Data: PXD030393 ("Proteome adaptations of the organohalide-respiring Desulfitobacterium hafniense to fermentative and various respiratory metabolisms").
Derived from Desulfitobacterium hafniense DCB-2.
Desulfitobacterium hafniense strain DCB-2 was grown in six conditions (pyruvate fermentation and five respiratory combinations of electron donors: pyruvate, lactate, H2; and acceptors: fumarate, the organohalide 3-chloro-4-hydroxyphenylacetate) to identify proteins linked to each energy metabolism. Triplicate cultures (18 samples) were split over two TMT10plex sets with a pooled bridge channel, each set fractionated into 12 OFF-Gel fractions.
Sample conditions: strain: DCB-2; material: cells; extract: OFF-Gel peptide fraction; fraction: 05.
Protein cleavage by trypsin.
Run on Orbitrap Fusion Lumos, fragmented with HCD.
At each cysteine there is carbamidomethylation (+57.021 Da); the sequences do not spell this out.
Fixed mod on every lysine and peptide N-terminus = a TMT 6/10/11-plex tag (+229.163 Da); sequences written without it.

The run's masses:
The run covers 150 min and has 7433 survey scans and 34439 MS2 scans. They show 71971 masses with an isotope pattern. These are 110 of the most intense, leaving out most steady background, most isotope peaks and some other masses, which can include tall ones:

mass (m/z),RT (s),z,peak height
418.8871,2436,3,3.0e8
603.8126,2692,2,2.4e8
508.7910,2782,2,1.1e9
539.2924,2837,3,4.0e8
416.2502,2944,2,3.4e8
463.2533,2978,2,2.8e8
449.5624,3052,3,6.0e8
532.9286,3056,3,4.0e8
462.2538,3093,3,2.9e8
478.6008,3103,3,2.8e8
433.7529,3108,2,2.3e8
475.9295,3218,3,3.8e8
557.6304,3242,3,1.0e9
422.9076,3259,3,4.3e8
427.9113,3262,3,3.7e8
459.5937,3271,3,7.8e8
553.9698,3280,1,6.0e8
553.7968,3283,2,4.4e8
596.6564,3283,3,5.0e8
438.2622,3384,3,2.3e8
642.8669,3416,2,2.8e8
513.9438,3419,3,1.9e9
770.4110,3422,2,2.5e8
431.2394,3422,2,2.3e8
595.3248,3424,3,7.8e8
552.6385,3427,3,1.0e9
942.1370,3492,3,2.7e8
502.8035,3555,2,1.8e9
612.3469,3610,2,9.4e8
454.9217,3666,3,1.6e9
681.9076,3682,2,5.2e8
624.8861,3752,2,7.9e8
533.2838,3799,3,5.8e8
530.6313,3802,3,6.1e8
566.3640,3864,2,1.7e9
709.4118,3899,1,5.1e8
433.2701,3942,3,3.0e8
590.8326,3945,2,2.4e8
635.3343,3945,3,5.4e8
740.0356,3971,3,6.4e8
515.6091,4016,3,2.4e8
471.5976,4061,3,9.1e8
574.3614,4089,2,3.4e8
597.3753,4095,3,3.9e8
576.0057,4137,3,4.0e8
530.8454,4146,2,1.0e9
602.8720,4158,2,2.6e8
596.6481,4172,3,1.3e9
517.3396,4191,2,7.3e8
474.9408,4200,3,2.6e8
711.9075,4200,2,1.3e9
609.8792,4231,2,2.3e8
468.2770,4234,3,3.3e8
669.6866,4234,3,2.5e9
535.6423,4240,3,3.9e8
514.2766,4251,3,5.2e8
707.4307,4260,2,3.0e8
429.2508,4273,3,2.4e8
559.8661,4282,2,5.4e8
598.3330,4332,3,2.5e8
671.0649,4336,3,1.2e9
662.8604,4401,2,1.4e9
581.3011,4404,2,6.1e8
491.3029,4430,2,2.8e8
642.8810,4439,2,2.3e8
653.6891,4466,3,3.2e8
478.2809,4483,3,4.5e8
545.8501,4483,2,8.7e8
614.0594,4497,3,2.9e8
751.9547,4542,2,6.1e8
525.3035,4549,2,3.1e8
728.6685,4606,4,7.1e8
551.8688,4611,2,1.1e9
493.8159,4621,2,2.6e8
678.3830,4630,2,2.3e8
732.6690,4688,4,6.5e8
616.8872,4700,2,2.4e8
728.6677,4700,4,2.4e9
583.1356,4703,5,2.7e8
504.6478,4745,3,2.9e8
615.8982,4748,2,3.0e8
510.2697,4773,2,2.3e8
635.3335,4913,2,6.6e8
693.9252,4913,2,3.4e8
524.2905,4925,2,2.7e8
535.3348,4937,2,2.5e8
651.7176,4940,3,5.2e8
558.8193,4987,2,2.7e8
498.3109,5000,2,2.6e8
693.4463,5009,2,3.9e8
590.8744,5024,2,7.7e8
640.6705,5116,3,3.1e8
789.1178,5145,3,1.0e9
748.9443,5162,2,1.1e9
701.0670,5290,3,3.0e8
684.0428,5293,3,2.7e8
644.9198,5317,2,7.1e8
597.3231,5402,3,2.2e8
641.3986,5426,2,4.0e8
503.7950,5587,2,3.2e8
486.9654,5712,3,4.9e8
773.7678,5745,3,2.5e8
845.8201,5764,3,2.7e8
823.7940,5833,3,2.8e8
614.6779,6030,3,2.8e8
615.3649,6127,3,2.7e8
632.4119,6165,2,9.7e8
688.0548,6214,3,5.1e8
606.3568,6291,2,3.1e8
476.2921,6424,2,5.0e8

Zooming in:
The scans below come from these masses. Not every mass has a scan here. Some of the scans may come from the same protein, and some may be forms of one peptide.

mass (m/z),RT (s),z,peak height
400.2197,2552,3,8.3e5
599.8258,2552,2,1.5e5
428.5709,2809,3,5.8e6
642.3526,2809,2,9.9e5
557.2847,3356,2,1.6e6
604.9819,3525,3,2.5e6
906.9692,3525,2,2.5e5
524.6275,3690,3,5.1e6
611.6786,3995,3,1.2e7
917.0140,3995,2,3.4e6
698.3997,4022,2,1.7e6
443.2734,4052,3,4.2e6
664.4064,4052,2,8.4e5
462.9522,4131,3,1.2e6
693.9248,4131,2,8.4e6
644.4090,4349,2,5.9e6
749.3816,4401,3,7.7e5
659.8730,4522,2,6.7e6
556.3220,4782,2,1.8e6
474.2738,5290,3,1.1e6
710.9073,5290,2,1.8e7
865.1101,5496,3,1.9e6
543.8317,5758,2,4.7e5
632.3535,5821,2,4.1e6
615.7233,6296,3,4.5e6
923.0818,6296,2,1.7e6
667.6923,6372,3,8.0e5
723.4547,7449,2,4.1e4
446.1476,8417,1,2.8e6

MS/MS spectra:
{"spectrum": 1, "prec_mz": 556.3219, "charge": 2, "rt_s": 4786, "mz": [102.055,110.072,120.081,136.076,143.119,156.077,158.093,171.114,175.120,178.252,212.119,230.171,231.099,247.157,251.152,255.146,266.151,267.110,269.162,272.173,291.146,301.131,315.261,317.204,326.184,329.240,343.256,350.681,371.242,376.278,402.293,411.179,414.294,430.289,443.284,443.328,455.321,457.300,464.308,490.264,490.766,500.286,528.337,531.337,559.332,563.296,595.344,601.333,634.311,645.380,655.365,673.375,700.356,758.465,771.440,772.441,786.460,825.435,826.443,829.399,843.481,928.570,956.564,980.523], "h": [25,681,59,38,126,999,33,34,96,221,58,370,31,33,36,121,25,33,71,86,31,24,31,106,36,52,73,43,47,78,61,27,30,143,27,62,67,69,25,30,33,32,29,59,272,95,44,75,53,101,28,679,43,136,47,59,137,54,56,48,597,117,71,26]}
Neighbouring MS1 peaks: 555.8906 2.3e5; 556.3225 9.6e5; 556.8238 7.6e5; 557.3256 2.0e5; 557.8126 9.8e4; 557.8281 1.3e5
Sequence: SLENIGLH
Conf.: 99%
Alternatives: none
Protein: ATP-dependent DNA helicase RecG (Dhaf_3834, B8FS62)
Fragment matches: y1 = 156.077; y2 = 269.162; y3 = 326.184; b1 = 317.204; b2 = 430.289; b3 = 559.332; b4 = 673.375; b5 = 786.460; b6 = 843.481; b7 = 956.564; y2-18 = 251.152; b4-18 = 655.365; a2 = 402.293; a3 = 531.337; a4 = 645.380; a5 = 758.465; a7 = 928.570; internal-IG-28 = 143.119; internal-IG = 171.114; imm(E) = 102.055; imm(H) = 110.072; tag ion = 230.171

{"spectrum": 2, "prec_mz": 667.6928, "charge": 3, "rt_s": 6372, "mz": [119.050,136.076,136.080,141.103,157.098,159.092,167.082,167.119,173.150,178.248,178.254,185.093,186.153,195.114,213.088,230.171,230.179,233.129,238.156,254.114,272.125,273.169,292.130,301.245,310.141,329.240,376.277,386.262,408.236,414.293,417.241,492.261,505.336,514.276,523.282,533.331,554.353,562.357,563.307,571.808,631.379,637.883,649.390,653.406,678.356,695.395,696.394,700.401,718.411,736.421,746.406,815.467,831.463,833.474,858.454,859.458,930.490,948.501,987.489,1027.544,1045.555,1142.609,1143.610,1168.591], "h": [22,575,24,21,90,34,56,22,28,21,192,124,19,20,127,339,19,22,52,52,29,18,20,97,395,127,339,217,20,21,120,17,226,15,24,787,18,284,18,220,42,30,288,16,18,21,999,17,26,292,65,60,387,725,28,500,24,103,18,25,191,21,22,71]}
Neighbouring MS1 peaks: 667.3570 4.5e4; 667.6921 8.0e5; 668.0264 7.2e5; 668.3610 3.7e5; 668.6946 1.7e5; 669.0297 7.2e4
Sequence: VGFYYPPDPSSWK
Conf.: 99%
Alternatives: none
Protein: D-lactate dehydrogenase (Cytochrome) (Dhaf_4382, B8FVI5)
Fragment matches: y1 = 376.277; y2 = 562.357; y3 = 649.390; y4 = 736.421; y5 = 833.474; y5^2+ = 417.241; y6 = 948.501; y7 = 1045.555; y7^2+ = 523.282; y8 = 1142.609; y8^2+ = 571.808; b1 = 329.240; b2 = 386.262; b3 = 533.331; b4 = 696.394; b5 = 859.458; b8 = 1168.591; y2-17^2+ = 273.169; y3-18 = 631.379; y4-18 = 718.411; y5-18 = 815.467; y5-18^2+ = 408.236; y6-18 = 930.490; y7-18 = 1027.544; y7-18^2+ = 514.276; a1 = 301.245; a3 = 505.336; a5 = 831.463; internal-PS-28 = 157.098; internal-PS-18 = 167.082; internal-PP-28 = 167.119; internal-PS = 185.093; internal-PP = 195.114; internal-PD = 213.088; internal-PSS-18 = 254.114; internal-PSS = 272.125; internal-PPD = 310.141; imm(Y) = 136.076; imm(W) = 159.092; tag ion = 230.171; y8 M+1 = 1143.610

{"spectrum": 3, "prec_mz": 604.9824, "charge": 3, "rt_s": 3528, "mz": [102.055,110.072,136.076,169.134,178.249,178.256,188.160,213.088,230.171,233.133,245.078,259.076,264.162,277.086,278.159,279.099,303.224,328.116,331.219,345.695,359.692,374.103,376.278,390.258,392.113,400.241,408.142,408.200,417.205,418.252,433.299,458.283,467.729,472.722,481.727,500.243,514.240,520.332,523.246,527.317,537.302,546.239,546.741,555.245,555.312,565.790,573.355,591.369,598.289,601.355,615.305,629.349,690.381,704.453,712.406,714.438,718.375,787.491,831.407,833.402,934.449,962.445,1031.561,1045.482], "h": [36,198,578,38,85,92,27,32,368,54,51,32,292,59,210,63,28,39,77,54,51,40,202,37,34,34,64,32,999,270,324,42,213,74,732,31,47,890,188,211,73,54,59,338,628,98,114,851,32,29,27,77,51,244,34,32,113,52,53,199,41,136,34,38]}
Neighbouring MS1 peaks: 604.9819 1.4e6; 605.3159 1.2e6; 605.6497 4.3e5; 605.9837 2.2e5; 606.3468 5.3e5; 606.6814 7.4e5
Sequence: TSHYDEM[Oxidation]IASGK
Conf.: 99%
Alternatives: none
Protein: Metalloenzyme domain protein (Dhaf_0228, B8G0M7)
Fragment matches: y1 = 376.278; y2 = 433.299; y3 = 520.332; y4 = 591.369; y5 = 704.453; b1 = 331.219; b2 = 418.252; b3 = 555.312; b3^2+ = 278.159; b4 = 718.375; b4^2+ = 359.692; b5 = 833.402; b5^2+ = 417.205; b6 = 962.445; b6^2+ = 481.727; b7^2+ = 555.245; y4-18 = 573.355; y6-64 = 787.491; y8-64 = 1031.561; b2-18 = 400.241; b3-18 = 537.302; b5-18^2+ = 408.200; b6-18^2+ = 472.722; b7-64 = 1045.482; b7-18^2+ = 546.239; a1 = 303.224; a2 = 390.258; a3 = 527.317; a4 = 690.381; a6 = 934.449; internal-DE = 245.078; internal-EM[Oxidation]-18 = 259.076; internal-EM[Oxidation] = 277.086; internal-YD = 279.099; internal-DEM[Oxidation]-18 = 374.103; internal-DEM[Oxidation] = 392.113; internal-YDE = 408.142; imm(E) = 102.055; imm(H) = 110.072; imm(Y) = 136.076; tag ion = 230.171; b7-18^2+ M+1 = 546.741

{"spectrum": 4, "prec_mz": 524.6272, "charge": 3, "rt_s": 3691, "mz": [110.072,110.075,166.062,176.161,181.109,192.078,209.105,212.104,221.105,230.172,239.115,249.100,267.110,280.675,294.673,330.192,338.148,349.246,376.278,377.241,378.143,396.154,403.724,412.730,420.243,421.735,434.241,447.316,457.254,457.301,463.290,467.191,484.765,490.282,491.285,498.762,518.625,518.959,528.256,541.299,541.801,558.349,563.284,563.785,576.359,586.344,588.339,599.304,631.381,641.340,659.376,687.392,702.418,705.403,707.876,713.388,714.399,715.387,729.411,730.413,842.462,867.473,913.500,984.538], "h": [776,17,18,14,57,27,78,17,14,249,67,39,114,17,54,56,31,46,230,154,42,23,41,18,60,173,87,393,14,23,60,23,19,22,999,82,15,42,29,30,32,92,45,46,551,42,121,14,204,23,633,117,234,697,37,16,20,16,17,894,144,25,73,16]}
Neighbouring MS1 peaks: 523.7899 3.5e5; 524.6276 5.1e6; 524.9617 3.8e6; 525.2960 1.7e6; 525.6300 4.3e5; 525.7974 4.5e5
Sequence: FNPAAHEEAK
Conf.: 99%
Alternatives: none
Protein: Chromosome segregation ATPase-like protein (Dhaf_0670, B8FVU9)
Fragment matches: y1 = 376.278; y2 = 447.316; y3 = 576.359; y4 = 705.403; y5 = 842.462; y5^2+ = 421.735; y6 = 913.500; y6^2+ = 457.254; y7 = 984.538; y8^2+ = 541.299; b1 = 377.241; b2 = 491.285; b3 = 588.339; b4 = 659.376; b5 = 730.413; b6 = 867.473; b6^2+ = 434.241; b7^2+ = 498.762; b8^2+ = 563.284; y3-18 = 558.349; y4-18 = 687.392; y5-18^2+ = 412.730; b5-17 = 713.388; a1 = 349.246; a2 = 463.290; a4 = 631.381; a5 = 702.418; precursor-18^3+ = 518.625; internal-AH-28 = 181.109; internal-AH = 209.105; internal-NP = 212.104; internal-HE-28 = 239.115; internal-HE-18 = 249.100; internal-HE = 267.110; internal-AHE = 338.148; internal-HEE-18 = 378.143; internal-HEE = 396.154; internal-AHEE = 467.191; imm(H) = 110.072; tag ion = 230.172; y8^2+ M+1 = 541.801; b8^2+ M+1 = 563.785

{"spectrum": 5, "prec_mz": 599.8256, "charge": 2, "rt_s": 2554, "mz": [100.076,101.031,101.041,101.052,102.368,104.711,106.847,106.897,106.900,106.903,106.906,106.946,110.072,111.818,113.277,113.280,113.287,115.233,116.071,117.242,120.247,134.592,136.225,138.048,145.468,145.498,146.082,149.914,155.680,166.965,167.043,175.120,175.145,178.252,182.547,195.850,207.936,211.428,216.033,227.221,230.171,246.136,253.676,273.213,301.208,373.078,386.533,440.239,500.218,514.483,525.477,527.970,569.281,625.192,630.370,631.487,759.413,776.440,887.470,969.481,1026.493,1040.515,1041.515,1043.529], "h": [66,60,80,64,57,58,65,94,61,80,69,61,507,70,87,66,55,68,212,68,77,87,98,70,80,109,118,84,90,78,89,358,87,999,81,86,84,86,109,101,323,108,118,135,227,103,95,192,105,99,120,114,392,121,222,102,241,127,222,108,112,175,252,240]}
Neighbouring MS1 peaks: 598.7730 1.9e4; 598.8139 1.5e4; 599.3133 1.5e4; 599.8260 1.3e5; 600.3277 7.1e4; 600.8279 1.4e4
Sequence: AITDEQHR
Conf.: 95%
Alternatives: none
Protein: ATP-dependent DNA helicase RecG (Dhaf_3834, B8FS62)
Fragment matches: y1 = 175.120; y3 = 440.239; y4 = 569.281; b1 = 301.208; b4 = 630.370; b5 = 759.413; b6 = 887.470; a1 = 273.213; imm(H) = 110.072; tag ion = 230.171

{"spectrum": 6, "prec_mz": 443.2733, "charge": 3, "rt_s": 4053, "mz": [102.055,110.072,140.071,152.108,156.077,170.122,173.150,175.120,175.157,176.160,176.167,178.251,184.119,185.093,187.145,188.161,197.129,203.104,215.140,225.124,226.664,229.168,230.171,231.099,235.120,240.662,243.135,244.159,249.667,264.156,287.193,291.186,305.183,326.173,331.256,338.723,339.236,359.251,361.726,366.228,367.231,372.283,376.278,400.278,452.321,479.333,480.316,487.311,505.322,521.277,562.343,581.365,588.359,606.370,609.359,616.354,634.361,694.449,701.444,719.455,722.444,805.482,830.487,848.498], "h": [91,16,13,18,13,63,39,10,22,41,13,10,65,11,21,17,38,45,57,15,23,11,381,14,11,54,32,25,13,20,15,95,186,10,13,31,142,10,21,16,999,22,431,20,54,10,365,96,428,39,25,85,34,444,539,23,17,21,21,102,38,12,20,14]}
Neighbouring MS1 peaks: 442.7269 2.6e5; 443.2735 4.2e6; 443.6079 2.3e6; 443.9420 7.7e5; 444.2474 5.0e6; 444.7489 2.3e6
Sequence: HLELTEK
Conf.: 50%
Alternatives: HLEITEK [50%]
Protein: Chromosome segregation ATPase-like protein (Dhaf_0670, B8FVU9)
Fragment matches under the best match: y1 = 376.278; y2 = 505.322; y3 = 606.370; y4 = 719.455; y5 = 848.498; b1 = 367.231; b1^2+ = 184.119; b2 = 480.316; b2^2+ = 240.662; b3 = 609.359; b3^2+ = 305.183; b4 = 722.444; b4^2+ = 361.726; y1-17 = 359.251; y2-18 = 487.311; y2-18^2+ = 244.159; y3-18 = 588.359; y4-18 = 701.444; y5-18 = 830.487; b5-18 = 805.482; a1 = 339.236; a2 = 452.321; a3 = 581.365; a4 = 694.449; internal-LT-28 = 187.145; internal-LT-18 = 197.129; internal-TE-28 = 203.104; internal-LT = 215.140; internal-LE-18 = 225.124; internal-TE = 231.099; internal-LE = 243.135; imm(E) = 102.055; imm(H) = 110.072; tag ion = 230.171

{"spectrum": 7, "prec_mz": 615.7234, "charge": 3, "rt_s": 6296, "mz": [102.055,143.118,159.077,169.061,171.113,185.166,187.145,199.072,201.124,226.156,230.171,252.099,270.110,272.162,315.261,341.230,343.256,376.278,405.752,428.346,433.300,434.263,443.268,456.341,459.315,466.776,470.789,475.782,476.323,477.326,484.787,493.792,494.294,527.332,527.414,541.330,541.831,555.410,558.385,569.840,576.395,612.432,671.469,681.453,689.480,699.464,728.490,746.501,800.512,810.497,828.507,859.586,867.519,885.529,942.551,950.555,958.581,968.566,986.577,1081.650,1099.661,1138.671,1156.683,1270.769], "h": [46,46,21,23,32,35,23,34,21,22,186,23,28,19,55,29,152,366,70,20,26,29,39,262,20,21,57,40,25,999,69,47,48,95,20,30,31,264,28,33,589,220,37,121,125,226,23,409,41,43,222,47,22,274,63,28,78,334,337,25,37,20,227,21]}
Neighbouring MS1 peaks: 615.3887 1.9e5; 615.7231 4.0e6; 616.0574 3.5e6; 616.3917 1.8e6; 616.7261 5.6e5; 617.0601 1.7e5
Sequence: IIVGSEGTLGLVTK
Conf.: 99%
Alternatives: none
Protein: D-lactate dehydrogenase (Cytochrome) (Dhaf_4382, B8FVI5)
Fragment matches: y1 = 376.278; y2 = 477.326; y3 = 576.395; y4 = 689.480; y5 = 746.501; y6 = 859.586; b1 = 343.256; b2 = 456.341; b3 = 555.410; b4 = 612.432; b5 = 699.464; b6 = 828.507; b7 = 885.529; b8 = 986.577; b9 = 1099.661; b10 = 1156.683; y2-18 = 459.315; y3-18 = 558.385; y4-18 = 671.469; y5-18 = 728.490; b5-18 = 681.453; b6-18 = 810.497; b7-18 = 867.519; b8-18 = 968.566; b9-18 = 1081.650; b10-18 = 1138.671; a1 = 315.261; a2 = 428.346; a3 = 527.414; a6 = 800.512; a8 = 958.581; internal-LG-28 = 143.118; internal-GT = 159.077; internal-LG = 171.113; internal-VT = 201.124; internal-GTL = 272.162; imm(E) = 102.055; tag ion = 230.171

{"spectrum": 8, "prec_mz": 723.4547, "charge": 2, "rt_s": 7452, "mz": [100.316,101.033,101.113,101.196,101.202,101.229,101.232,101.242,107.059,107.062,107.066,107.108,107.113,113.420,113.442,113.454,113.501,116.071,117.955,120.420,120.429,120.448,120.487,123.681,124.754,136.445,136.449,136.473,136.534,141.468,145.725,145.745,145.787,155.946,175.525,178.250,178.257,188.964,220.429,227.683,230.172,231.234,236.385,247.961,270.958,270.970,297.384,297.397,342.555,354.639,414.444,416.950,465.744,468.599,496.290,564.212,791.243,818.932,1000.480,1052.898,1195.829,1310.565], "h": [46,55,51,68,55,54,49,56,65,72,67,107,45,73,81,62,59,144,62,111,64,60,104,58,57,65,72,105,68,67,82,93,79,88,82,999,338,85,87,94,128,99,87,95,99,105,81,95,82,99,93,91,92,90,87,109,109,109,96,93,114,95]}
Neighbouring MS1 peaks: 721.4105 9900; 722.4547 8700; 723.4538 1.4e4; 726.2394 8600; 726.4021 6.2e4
Sequence: unknown

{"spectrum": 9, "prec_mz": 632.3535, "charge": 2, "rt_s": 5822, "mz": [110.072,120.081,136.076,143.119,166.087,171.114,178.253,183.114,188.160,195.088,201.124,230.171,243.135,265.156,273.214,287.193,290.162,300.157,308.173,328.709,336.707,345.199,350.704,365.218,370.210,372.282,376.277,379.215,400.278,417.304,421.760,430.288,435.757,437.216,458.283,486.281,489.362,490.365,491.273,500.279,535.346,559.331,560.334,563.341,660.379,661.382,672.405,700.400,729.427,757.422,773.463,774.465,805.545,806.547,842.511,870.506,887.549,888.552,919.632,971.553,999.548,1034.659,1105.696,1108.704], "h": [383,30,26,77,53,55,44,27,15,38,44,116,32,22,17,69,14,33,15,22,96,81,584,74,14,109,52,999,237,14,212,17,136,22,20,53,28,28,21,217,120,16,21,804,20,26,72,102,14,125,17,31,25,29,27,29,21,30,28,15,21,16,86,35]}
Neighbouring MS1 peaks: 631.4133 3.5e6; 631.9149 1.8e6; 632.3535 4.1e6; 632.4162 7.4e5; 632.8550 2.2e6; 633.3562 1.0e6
Sequence: GIYHGLEVF
Conf.: 99%
Alternatives: none
Protein: ATP-dependent 6-phosphofructokinase (pfkA, B8FYU5)
Fragment matches: y1 = 166.087; y2 = 265.156; b1 = 287.193; b2 = 400.278; b3 = 563.341; b4 = 700.400; b4^2+ = 350.704; b5 = 757.422; b5^2+ = 379.215; b6 = 870.506; b6^2+ = 435.757; b7 = 999.548; b7^2+ = 500.279; b5-18^2+ = 370.210; b7-18^2+ = 491.273; a2 = 372.282; a3 = 535.346; a4 = 672.405; a5 = 729.427; a6 = 842.511; a7 = 971.553; internal-GL-28 = 143.119; internal-GL = 171.114; internal-HG = 195.088; internal-LE = 243.135; internal-GLE = 300.157; internal-HGL = 308.173; internal-HGLE = 437.216; imm(H) = 110.072; imm(F) = 120.081; imm(Y) = 136.076; tag ion = 230.171

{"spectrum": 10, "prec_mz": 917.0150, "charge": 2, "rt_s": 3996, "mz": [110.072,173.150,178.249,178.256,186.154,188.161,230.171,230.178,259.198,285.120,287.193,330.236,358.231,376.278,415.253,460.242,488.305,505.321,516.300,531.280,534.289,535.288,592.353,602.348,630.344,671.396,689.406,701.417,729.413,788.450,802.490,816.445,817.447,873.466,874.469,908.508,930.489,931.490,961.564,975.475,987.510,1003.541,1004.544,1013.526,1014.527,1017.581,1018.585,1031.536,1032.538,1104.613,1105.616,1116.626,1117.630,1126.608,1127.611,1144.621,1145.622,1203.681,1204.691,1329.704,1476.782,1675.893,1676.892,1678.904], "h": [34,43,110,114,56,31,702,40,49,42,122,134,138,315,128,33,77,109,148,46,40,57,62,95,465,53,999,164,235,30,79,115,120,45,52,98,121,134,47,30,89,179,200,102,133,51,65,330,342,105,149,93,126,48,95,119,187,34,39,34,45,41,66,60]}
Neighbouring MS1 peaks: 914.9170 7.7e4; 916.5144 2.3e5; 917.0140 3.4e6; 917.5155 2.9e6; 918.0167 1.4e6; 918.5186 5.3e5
Sequence: GAGTNVSGGTIPSEK
Conf.: 99%
Alternatives: none
Protein: D-lactate dehydrogenase (Cytochrome) (Dhaf_4382, B8FVI5)
Fragment matches: y1 = 376.278; y2 = 505.321; y3 = 592.353; y4 = 689.406; y5 = 802.490; y8 = 1017.581; y9 = 1104.613; y10 = 1203.681; y10^2+ = 602.348; b1 = 287.193; b2 = 358.231; b3 = 415.253; b4 = 516.300; b5 = 630.344; b6 = 729.413; b7 = 816.445; b8 = 873.466; b9 = 930.489; b10 = 1031.536; b11 = 1144.621; y4-18 = 671.396; b10-18 = 1013.526; b11-18 = 1126.608; a1 = 259.198; a2 = 330.236; a4 = 488.305; a6 = 701.417; a7 = 788.450; a10 = 1003.541; a11 = 1116.626; precursor-17^2+ = 908.508; tag ion = 230.171; b7 M+1 = 817.447; b9 M+1 = 931.490; a10 M+1 = 1004.544; y8 M+1 = 1018.585; b10 M+1 = 1032.538; a11 M+1 = 1117.630; y10 M+1 = 1204.691

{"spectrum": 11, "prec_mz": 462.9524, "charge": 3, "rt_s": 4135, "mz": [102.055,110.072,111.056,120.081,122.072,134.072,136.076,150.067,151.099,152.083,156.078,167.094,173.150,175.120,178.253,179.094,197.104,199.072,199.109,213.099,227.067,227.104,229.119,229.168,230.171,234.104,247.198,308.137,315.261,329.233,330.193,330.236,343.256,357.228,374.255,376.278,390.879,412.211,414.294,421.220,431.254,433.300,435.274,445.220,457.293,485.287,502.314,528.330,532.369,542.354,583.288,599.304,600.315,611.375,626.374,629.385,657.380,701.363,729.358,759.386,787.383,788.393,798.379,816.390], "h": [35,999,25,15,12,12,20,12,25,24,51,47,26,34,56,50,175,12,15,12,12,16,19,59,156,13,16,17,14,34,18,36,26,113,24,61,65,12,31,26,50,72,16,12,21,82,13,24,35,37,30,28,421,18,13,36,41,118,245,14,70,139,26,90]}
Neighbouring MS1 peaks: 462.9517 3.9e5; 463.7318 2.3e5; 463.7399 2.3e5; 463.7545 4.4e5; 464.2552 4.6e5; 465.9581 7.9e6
Sequence: IAQSPEVGK
Conf.: 90%
Alternatives: none
Protein: Phosphoribosylamine--glycine ligase (purD, B8FP07)
Fragment matches: y1 = 376.278; y2 = 433.300; y3 = 532.369; b1 = 343.256; b2 = 414.294; b3 = 542.354; b4 = 629.385; b4-18 = 611.375; a1 = 315.261; imm(E) = 102.055; tag ion = 230.171

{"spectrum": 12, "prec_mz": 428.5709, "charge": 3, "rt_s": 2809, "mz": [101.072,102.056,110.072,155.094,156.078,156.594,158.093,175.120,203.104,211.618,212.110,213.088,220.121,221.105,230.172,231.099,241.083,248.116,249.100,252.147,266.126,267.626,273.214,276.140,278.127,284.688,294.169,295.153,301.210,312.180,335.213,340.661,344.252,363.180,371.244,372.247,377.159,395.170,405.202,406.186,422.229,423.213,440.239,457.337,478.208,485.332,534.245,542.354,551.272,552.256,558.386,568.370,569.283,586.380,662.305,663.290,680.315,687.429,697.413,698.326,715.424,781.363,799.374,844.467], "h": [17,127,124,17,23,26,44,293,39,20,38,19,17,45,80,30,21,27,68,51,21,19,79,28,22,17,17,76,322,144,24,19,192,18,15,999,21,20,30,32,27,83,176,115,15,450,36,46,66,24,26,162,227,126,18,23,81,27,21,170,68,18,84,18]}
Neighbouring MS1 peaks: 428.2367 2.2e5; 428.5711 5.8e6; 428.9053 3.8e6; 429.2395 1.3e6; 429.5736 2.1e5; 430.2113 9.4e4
Sequence: AALTEEQHR
Conf.: 99%
Alternatives: none
Protein: Chromosome segregation ATPase-like protein (Dhaf_0670, B8FVU9)
Fragment matches: y1 = 175.120; y2 = 312.180; y2^2+ = 156.594; y3 = 440.239; y4 = 569.283; y5 = 698.326; y6 = 799.374; b1 = 301.210; b2 = 372.247; b3 = 485.332; b4 = 586.380; b5 = 715.424; b6 = 844.467; y1-17 = 158.093; y2-18 = 294.169; y2-17 = 295.153; y3-18 = 422.229; y3-17 = 423.213; y3-17^2+ = 212.110; y4-18 = 551.272; y4-17 = 552.256; y4-18^2+ = 276.140; y5-18 = 680.315; y5-18^2+ = 340.661; y6-18 = 781.363; b4-18 = 568.370; b5-18 = 697.413; a1 = 273.214; a2 = 344.252; a3 = 457.337; a4 = 558.386; a5 = 687.429; internal-TE-28 = 203.104; internal-TE-18 = 213.088; internal-TE = 231.099; internal-QH = 266.126; internal-EQH-18 = 377.159; internal-EQH = 395.170; imm(Q) = 101.072; imm(E) = 102.056; imm(H) = 110.072; tag ion = 230.172

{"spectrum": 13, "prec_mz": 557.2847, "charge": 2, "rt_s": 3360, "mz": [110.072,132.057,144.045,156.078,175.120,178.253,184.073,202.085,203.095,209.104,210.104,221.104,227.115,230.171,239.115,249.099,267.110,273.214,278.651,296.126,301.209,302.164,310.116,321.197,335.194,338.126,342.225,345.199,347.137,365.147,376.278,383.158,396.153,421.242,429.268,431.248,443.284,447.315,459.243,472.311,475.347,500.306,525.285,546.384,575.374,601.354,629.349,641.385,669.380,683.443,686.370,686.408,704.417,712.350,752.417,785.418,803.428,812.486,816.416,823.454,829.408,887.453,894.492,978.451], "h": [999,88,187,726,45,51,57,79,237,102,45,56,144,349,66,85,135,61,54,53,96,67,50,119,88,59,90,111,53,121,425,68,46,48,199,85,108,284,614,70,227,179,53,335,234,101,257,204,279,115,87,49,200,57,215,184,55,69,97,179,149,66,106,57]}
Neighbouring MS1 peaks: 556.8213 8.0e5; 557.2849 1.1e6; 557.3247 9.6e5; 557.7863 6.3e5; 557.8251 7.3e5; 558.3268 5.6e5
Sequence: DNPIM[Oxidation]AAH
Conf.: 99%
Alternatives: none
Protein: Metalloenzyme domain protein (Dhaf_0228, B8G0M7)
Fragment matches: y1 = 156.078; y2 = 227.115; b1 = 345.199; b2 = 459.243; b4 = 669.380; b5 = 816.416; b6 = 887.453; y2-18 = 209.104; b5-64 = 752.417; b6-64 = 823.454; b7-64 = 894.492; a2 = 431.248; a4 = 641.385; precursor-64^2+ = 525.285; imm(H) = 110.072; tag ion = 230.171

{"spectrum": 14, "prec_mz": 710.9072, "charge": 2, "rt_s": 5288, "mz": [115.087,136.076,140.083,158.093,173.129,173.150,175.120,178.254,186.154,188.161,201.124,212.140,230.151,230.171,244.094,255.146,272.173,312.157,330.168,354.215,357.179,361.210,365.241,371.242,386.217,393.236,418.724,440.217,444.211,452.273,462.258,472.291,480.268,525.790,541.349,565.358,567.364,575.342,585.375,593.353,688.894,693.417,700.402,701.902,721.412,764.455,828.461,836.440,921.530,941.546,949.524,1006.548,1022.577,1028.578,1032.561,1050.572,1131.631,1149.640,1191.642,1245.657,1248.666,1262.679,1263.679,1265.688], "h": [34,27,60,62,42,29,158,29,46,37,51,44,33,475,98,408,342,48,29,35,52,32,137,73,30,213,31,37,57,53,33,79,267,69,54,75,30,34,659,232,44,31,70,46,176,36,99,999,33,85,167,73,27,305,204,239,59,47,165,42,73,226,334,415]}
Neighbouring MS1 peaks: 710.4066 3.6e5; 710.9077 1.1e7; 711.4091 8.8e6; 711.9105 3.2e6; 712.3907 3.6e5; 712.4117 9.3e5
Sequence: YSIQDITVPR
Conf.: 99%
Alternatives: none
Protein: D-lactate dehydrogenase (Cytochrome) (Dhaf_4382, B8FVI5)
Fragment matches: y1 = 175.120; y2 = 272.173; y3 = 371.242; y4 = 472.291; y5 = 585.375; y6 = 700.402; y7 = 828.461; y8 = 941.546; y9 = 1028.578; b1 = 393.236; b2 = 480.268; b3 = 593.353; b4 = 721.412; b5 = 836.440; b6 = 949.524; b7 = 1050.572; b8 = 1149.640; y1-17 = 158.093; y2-17 = 255.146; y3-17 = 354.215; y5-18 = 567.364; b2-18 = 462.258; b3-18 = 575.342; b7-18 = 1032.561; b8-18 = 1131.631; a1 = 365.241; a2 = 452.273; a3 = 565.358; a4 = 693.417; a6 = 921.530; a7 = 1022.577; precursor-18^2+ = 701.902; internal-SI-28 = 173.129; internal-SI = 201.124; internal-QD = 244.094; internal-DIT-18 = 312.157; internal-DIT = 330.168; internal-IQD = 357.179; internal-SIQD = 444.211; imm(Y) = 136.076; tag ion = 230.171

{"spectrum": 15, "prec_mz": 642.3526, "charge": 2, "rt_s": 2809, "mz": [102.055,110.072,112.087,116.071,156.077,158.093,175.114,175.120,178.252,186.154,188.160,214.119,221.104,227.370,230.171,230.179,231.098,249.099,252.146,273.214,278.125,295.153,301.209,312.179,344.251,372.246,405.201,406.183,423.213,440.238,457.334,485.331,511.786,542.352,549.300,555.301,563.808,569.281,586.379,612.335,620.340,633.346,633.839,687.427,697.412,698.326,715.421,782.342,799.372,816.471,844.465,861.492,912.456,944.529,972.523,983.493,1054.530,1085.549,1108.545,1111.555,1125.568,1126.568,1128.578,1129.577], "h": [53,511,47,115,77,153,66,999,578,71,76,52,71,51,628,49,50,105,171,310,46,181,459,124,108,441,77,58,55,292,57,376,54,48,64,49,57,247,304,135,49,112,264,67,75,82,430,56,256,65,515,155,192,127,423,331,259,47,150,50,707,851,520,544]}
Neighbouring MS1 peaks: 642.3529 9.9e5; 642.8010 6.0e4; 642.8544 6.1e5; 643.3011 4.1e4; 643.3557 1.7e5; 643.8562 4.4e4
The same neutral mass as scan 12, in a different charge state and at about the same time. Shared peaks include that scan's b5, b6, y1, y2, y3, y4, y5 and y6.
Sequence: AALTEEQHR
Conf.: 99%
Alternatives: none
Protein: Chromosome segregation ATPase-like protein (Dhaf_0670, B8FVU9)
Fragment matches: y1 = 175.120; y2 = 312.179; y3 = 440.238; y4 = 569.281; y5 = 698.326; y6 = 799.372; y7 = 912.456; y8 = 983.493; b1 = 301.209; b2 = 372.246; b3 = 485.331; b4 = 586.379; b5 = 715.421; b6 = 844.465; b7 = 972.523; b8^2+ = 555.301; y1-17 = 158.093; y2-17 = 295.153; y3-17 = 423.213; y6-17 = 782.342; b5-18 = 697.412; a1 = 273.214; a2 = 344.251; a3 = 457.334; a5 = 687.427; a6 = 816.471; a7 = 944.529; precursor-18^2+ = 633.346; precursor-17^2+ = 633.839; internal-TE = 231.098; imm(E) = 102.055; imm(H) = 110.072; imm(R-17) = 112.087; tag ion = 230.171

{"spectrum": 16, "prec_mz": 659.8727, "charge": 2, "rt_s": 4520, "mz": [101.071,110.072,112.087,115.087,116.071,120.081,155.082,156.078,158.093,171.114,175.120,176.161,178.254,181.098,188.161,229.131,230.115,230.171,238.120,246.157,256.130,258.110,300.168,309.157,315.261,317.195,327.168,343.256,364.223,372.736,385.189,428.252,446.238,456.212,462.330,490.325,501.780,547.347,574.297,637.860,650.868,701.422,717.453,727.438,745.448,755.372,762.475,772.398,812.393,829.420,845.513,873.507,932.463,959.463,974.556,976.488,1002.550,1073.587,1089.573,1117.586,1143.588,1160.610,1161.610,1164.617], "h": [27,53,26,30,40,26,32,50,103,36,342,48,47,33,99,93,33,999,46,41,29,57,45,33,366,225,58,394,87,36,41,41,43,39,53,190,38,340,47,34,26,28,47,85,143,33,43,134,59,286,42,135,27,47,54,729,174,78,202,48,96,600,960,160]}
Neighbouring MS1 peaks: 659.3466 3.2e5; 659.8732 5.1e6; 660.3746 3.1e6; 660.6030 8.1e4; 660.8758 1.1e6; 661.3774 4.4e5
Sequence: IFGPTQEAAR
Conf.: 99%
Alternatives: none
Protein: Phosphoribosylamine--glycine ligase (purD, B8FP07)
Fragment matches: y1 = 175.120; y2 = 246.157; y3 = 317.195; y4 = 446.238; y5 = 574.297; y7 = 772.398; y8 = 829.420; y9 = 976.488; b1 = 343.256; b2 = 490.325; b3 = 547.347; b5 = 745.448; b6 = 873.507; b7 = 1002.550; b8 = 1073.587; y1-17 = 158.093; y2-17 = 229.131; y3-17 = 300.168; y7-17 = 755.372; y8-17 = 812.393; y9-17 = 959.463; b5-18 = 727.438; a1 = 315.261; a2 = 462.330; a5 = 717.453; a6 = 845.513; a7 = 974.556; precursor-18^2+ = 650.868; internal-GP = 155.082; internal-TQ = 230.115; internal-GPT-18 = 238.120; internal-GPT = 256.130; internal-QE = 258.110; internal-PTQ-18 = 309.157; internal-PTQ = 327.168; internal-PTQE = 456.212; imm(Q) = 101.071; imm(R-17) = 112.087; imm(F) = 120.081; tag ion = 230.171

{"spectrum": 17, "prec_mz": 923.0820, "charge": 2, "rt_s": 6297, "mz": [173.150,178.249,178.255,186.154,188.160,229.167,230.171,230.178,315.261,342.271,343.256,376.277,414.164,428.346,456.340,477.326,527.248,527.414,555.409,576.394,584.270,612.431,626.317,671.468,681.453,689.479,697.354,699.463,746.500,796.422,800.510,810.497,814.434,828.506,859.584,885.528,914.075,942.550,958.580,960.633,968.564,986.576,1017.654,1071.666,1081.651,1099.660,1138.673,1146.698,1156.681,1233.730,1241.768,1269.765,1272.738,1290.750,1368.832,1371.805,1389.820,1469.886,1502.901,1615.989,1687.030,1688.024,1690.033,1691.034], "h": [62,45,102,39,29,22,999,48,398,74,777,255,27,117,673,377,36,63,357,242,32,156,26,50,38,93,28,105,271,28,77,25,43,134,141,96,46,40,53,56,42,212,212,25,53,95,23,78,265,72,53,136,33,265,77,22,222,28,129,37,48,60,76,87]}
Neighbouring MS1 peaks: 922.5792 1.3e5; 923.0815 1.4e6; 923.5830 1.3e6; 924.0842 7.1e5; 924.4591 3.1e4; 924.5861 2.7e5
Same neutral mass as scan 7, at another charge and at about the same time. The peaks in common include scan 7's b9, b10, y1, y2, y3, y4, y5 and y6.
Sequence: IIVGSEGTLGLVTK
Conf.: 99%
Alternatives: none
Protein: D-lactate dehydrogenase (Cytochrome) (Dhaf_4382, B8FVI5)
Fragment matches: y1 = 376.277; y2 = 477.326; y3 = 576.394; y4 = 689.479; y5 = 746.500; y6 = 859.584; y7 = 960.633; y8 = 1017.654; y9 = 1146.698; y10 = 1233.730; y11 = 1290.750; y12 = 1389.820; y13 = 1502.901; b1 = 343.256; b2 = 456.340; b3 = 555.409; b4 = 612.431; b5 = 699.463; b6 = 828.506; b7 = 885.528; b8 = 986.576; b9 = 1099.660; b10 = 1156.681; b11 = 1269.765; b12 = 1368.832; b13 = 1469.886; y4-18 = 671.468; y11-18 = 1272.738; y12-18 = 1371.805; b5-18 = 681.453; b6-18 = 810.497; b8-18 = 968.564; b9-18 = 1081.651; b10-18 = 1138.673; a1 = 315.261; a2 = 428.346; a3 = 527.414; a6 = 800.510; a8 = 958.580; a9 = 1071.666; a11 = 1241.768; precursor-18^2+ = 914.075; tag ion = 230.171

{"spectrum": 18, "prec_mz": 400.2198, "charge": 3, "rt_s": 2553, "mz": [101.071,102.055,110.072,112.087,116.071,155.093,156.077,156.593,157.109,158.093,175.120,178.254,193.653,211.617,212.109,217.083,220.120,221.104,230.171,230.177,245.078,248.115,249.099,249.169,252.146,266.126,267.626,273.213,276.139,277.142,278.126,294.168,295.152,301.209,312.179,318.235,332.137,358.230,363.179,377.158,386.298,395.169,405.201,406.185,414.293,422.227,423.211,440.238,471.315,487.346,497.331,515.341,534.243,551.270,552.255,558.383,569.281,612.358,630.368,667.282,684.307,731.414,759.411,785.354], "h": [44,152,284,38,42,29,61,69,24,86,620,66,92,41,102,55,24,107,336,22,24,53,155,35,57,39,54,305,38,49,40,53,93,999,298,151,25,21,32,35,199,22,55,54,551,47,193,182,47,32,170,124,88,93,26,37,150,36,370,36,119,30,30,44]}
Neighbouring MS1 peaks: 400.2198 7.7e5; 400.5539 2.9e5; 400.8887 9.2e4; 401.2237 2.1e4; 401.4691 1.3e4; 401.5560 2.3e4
Same neutral mass as scan 5, at another charge and at about the same time. Recurring here: that scan's b1, b4, b5, y1, y3 and y4.
Sequence: AITDEQHR
Conf.: 99%
Alternatives: none
Protein: ATP-dependent DNA helicase RecG (Dhaf_3834, B8FS62)
Fragment matches: y1 = 175.120; y2 = 312.179; y2^2+ = 156.593; y3 = 440.238; y4 = 569.281; y5 = 684.307; y6 = 785.354; b1 = 301.209; b2 = 414.293; b3 = 515.341; b4 = 630.368; b5 = 759.411; y1-18 = 157.109; y1-17 = 158.093; y2-18 = 294.168; y2-17 = 295.152; y3-18 = 422.227; y3-17 = 423.211; y3-17^2+ = 212.109; y4-18 = 551.270; y4-17 = 552.255; y4-18^2+ = 276.139; y5-17 = 667.282; b3-18 = 497.331; b4-18 = 612.358; a1 = 273.213; a2 = 386.298; a3 = 487.346; a5 = 731.414; internal-TD = 217.083; internal-DE = 245.078; internal-QH = 266.126; internal-EQH-18 = 377.158; internal-EQH = 395.169; imm(Q) = 101.071; imm(E) = 102.055; imm(H) = 110.072; imm(R-17) = 112.087; tag ion = 230.171

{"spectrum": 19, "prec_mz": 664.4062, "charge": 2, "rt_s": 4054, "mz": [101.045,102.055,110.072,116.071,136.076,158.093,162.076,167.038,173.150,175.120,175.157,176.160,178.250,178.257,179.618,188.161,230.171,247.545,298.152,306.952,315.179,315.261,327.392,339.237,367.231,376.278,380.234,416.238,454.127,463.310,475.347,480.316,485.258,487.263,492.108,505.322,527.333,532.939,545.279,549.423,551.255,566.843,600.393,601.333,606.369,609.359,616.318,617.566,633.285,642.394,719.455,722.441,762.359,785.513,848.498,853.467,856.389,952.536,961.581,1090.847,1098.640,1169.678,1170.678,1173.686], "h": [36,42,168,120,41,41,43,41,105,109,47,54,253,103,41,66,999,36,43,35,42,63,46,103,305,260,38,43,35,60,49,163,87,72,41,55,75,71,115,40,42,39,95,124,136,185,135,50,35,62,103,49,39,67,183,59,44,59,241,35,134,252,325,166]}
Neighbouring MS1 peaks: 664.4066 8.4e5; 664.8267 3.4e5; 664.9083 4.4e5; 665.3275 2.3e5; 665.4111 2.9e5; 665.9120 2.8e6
Sequence: HLELTEK
Conf.: 50%
Alternatives: HLEITEK [50%]
Protein: Chromosome segregation ATPase-like protein (Dhaf_0670, B8FVU9)
Fragment matches under the best match: y1 = 376.278; y2 = 505.322; y3 = 606.369; y4 = 719.455; y5 = 848.498; y6 = 961.581; b1 = 367.231; b2 = 480.316; b3 = 609.359; b4 = 722.441; b6 = 952.536; y5-17^2+ = 416.238; a1 = 339.237; imm(E) = 102.055; imm(H) = 110.072; tag ion = 230.171

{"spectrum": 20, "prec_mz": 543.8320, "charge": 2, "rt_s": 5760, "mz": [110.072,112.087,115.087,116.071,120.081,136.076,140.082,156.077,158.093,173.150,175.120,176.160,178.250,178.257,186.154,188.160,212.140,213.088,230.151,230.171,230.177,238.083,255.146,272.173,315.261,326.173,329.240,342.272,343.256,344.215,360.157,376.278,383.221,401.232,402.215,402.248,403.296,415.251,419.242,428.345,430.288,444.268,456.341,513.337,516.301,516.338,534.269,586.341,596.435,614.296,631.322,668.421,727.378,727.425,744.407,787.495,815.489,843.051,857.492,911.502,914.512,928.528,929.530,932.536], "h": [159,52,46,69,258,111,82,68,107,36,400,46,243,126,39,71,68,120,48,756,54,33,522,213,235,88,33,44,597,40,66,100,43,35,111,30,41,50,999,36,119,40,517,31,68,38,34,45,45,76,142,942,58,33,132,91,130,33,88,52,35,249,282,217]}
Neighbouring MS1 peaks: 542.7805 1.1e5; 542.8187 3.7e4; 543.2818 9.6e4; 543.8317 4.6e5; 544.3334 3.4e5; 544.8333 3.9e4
Sequence: ILPDFPR
Conf.: 99%
Alternatives: none
Protein: tRNA 5-hydroxyuridine methyltransferase (trmR, B8FVJ4)
Fragment matches: y1 = 175.120; y2 = 272.173; y3 = 419.242; y4 = 534.269; y5 = 631.322; y6 = 744.407; b1 = 343.256; b2 = 456.341; b4 = 668.421; b5 = 815.489; y1-17 = 158.093; y2-17 = 255.146; y3-18 = 401.232; y3-17 = 402.215; y5-17 = 614.296; y6-17 = 727.378; a1 = 315.261; a2 = 428.345; a5 = 787.495; internal-PD = 213.088; internal-LPD = 326.173; internal-PDF = 360.157; imm(R-17) = 112.087; imm(F) = 120.081; tag ion = 230.171

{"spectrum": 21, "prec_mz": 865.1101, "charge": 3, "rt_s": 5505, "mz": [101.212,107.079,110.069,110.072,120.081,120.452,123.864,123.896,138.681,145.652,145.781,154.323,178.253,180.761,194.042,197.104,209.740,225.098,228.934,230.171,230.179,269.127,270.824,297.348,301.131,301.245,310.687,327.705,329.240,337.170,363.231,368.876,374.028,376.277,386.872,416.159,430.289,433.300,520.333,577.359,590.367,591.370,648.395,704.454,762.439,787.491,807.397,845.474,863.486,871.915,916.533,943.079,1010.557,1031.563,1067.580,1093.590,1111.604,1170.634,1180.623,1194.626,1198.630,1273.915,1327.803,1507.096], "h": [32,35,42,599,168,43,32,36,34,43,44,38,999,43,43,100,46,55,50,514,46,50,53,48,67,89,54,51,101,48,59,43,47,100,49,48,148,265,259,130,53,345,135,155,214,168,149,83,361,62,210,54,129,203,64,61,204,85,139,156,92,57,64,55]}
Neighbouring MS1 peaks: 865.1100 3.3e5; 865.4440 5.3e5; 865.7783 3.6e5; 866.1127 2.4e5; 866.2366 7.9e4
Compared with scan 3, the neutral mass is about 780.38 Da heavier. Shared peaks include that scan's y1, y2, y3, y4 and y5. Shifted by that mass, divided by the ion's charge: that scan's b1 to 1111.604 (b8 here), b2 to 1198.630 (b9 here), b5^2+ to 807.397 (b12^2+ here), b6^2+ to 871.915 (b13^2+ here).
Sequence: VTFANTFTSHYDEM[Oxidation]IASGK
Conf.: 99%
Alternatives: none
Protein: Metalloenzyme domain protein (Dhaf_0228, B8G0M7)
Fragment matches: y1 = 376.277; y2 = 433.300; y3 = 520.333; y4 = 591.370; y5 = 704.454; b1 = 329.240; b2 = 430.289; b3 = 577.359; b4 = 648.395; b5 = 762.439; b6 = 863.486; b7 = 1010.557; b8 = 1111.604; b9 = 1198.630; b12^2+ = 807.397; b13^2+ = 871.915; y6-64 = 787.491; y7-64 = 916.533; y8-64 = 1031.563; y9-64 = 1194.626; b6-18 = 845.474; b8-18 = 1093.590; b9-18 = 1180.623; a1 = 301.245; a9 = 1170.634; internal-SH-28 = 197.104; internal-SH = 225.098; internal-HY = 301.131; internal-HYD = 416.159; imm(H) = 110.072; imm(F) = 120.081; tag ion = 230.171

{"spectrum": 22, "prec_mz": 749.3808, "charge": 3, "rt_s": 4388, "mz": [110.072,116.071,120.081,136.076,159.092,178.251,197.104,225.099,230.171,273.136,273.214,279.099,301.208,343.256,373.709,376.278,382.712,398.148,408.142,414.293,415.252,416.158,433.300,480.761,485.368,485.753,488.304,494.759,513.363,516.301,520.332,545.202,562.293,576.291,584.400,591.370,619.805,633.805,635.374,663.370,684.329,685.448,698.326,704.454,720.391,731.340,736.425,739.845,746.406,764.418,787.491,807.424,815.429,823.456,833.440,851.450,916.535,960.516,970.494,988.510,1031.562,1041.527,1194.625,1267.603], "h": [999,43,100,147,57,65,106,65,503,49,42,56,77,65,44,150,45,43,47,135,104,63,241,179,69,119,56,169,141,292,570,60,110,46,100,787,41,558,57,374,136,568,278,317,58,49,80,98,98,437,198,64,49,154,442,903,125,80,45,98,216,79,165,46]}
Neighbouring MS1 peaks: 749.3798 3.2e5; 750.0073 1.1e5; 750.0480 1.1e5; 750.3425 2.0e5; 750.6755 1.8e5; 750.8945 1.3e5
Against scan 21, the neutral mass is about 347.19 Da lighter. Recurring here: that scan's y1, y2, y3, y4 and y5. Moved by the same mass: that scan's b4 to 301.208 (b1 here), b5 to 415.252 (b2 here), b6 to 516.301 (b3 here), b7 to 663.370 (b4 here), b8 to 764.418 (b5 here).
Sequence: ANTFTSHYDEM[Oxidation]IASGK
Conf.: 99%
Alternatives: none
Protein: Metalloenzyme domain protein (Dhaf_0228, B8G0M7)
Fragment matches: y1 = 376.278; y2 = 433.300; y3 = 520.332; y4 = 591.370; y5 = 704.454; b1 = 301.208; b2 = 415.252; b3 = 516.301; b4 = 663.370; b5 = 764.418; b6 = 851.450; b7 = 988.510; b7^2+ = 494.759; b8^2+ = 576.291; b9^2+ = 633.805; b10^2+ = 698.326; y6-64 = 787.491; y7-64 = 916.535; y8-64 = 1031.562; y9-64 = 1194.625; b5-18 = 746.406; b6-18 = 833.440; b7-18 = 970.494; b7-18^2+ = 485.753; a1 = 273.214; a3 = 488.304; a4 = 635.374; a5 = 736.425; a6 = 823.456; a7 = 960.516; internal-SH-28 = 197.104; internal-SH = 225.099; internal-YD = 279.099; internal-YDE = 408.142; internal-HYD = 416.158; internal-HYDE = 545.202; imm(H) = 110.072; imm(F) = 120.081; imm(Y) = 136.076; tag ion = 230.171

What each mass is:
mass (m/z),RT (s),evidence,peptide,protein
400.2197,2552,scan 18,AITDEQHR,ATP-dependent DNA helicase RecG (B8FS62)
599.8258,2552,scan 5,AITDEQHR,ATP-dependent DNA helicase RecG (B8FS62)
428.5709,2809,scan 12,AALTEEQHR,Chromosome segregation ATPase-like protein (B8FVU9)
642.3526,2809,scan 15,AALTEEQHR,Chromosome segregation ATPase-like protein (B8FVU9)
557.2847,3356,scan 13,DNPIM[Oxidation]AAH,Metalloenzyme domain protein (B8G0M7)
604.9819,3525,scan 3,TSHYDEM[Oxidation]IASGK,Metalloenzyme domain protein (B8G0M7)
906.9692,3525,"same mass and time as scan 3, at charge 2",TSHYDEM[Oxidation]IASGK,Metalloenzyme domain protein (B8G0M7)
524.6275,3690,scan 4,FNPAAHEEAK,Chromosome segregation ATPase-like protein (B8FVU9)
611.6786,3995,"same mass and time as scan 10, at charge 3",GAGTNVSGGTIPSEK,D-lactate dehydrogenase (Cytochrome) (B8FVI5)
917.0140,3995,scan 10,GAGTNVSGGTIPSEK,D-lactate dehydrogenase (Cytochrome) (B8FVI5)
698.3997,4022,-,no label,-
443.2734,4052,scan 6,HLELTEK (I or L uncertain),Chromosome segregation ATPase-like protein (B8FVU9)
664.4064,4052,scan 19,HLELTEK (I or L uncertain),Chromosome segregation ATPase-like protein (B8FVU9)
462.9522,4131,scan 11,IAQSPEVGK,purD
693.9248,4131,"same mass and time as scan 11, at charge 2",IAQSPEVGK,purD
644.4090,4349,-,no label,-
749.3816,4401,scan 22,ANTFTSHYDEM[Oxidation]IASGK,Metalloenzyme domain protein (B8G0M7)
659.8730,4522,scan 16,IFGPTQEAAR,purD
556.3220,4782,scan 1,SLENIGLH,ATP-dependent DNA helicase RecG (B8FS62)
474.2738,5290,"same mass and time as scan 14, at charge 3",YSIQDITVPR,D-lactate dehydrogenase (Cytochrome) (B8FVI5)
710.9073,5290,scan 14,YSIQDITVPR,D-lactate dehydrogenase (Cytochrome) (B8FVI5)
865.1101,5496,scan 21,VTFANTFTSHYDEM[Oxidation]IASGK,Metalloenzyme domain protein (B8G0M7)
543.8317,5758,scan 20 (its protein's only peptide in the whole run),ILPDFPR,trmR (rests on one peptide)
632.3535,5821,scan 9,GIYHGLEVF,pfkA
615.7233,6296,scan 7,IIVGSEGTLGLVTK,D-lactate dehydrogenase (Cytochrome) (B8FVI5)
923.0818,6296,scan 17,IIVGSEGTLGLVTK,D-lactate dehydrogenase (Cytochrome) (B8FVI5)
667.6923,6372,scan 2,VGFYYPPDPSSWK,D-lactate dehydrogenase (Cytochrome) (B8FVI5)
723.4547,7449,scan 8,no label,-
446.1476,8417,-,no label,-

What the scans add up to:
- Scans 1, 5 and 18: 2 peptides of ATP-dependent DNA helicase RecG (Dhaf_3834, B8FS62). These scans cover residues 514-521 and 798-805 of its 805 residues.
- Scans 2, 7, 10, 14 and 17: 4 peptides of D-lactate dehydrogenase (Cytochrome) (Dhaf_4382, B8FVI5). These scans cover residues 70-84, 124-136, 194-207 and 336-345 of its 459 residues.
- Scans 3, 13, 21 and 22: 4 peptides of Metalloenzyme domain protein (Dhaf_0228, B8G0M7). These scans cover residues 18-25 and 116-134 of its 304 residues.
- Scans 4, 6, 12, 15 and 19: 3 peptides of Chromosome segregation ATPase-like protein (Dhaf_0670, B8FVU9). These scans cover residues 56-65, 273-279 and 301-309 of its 1159 residues.
- Scans 11 and 16: 2 peptides of Phosphoribosylamine--glycine ligase (purD, B8FP07). These scans cover residues 21-29 and 89-98 of its 419 residues.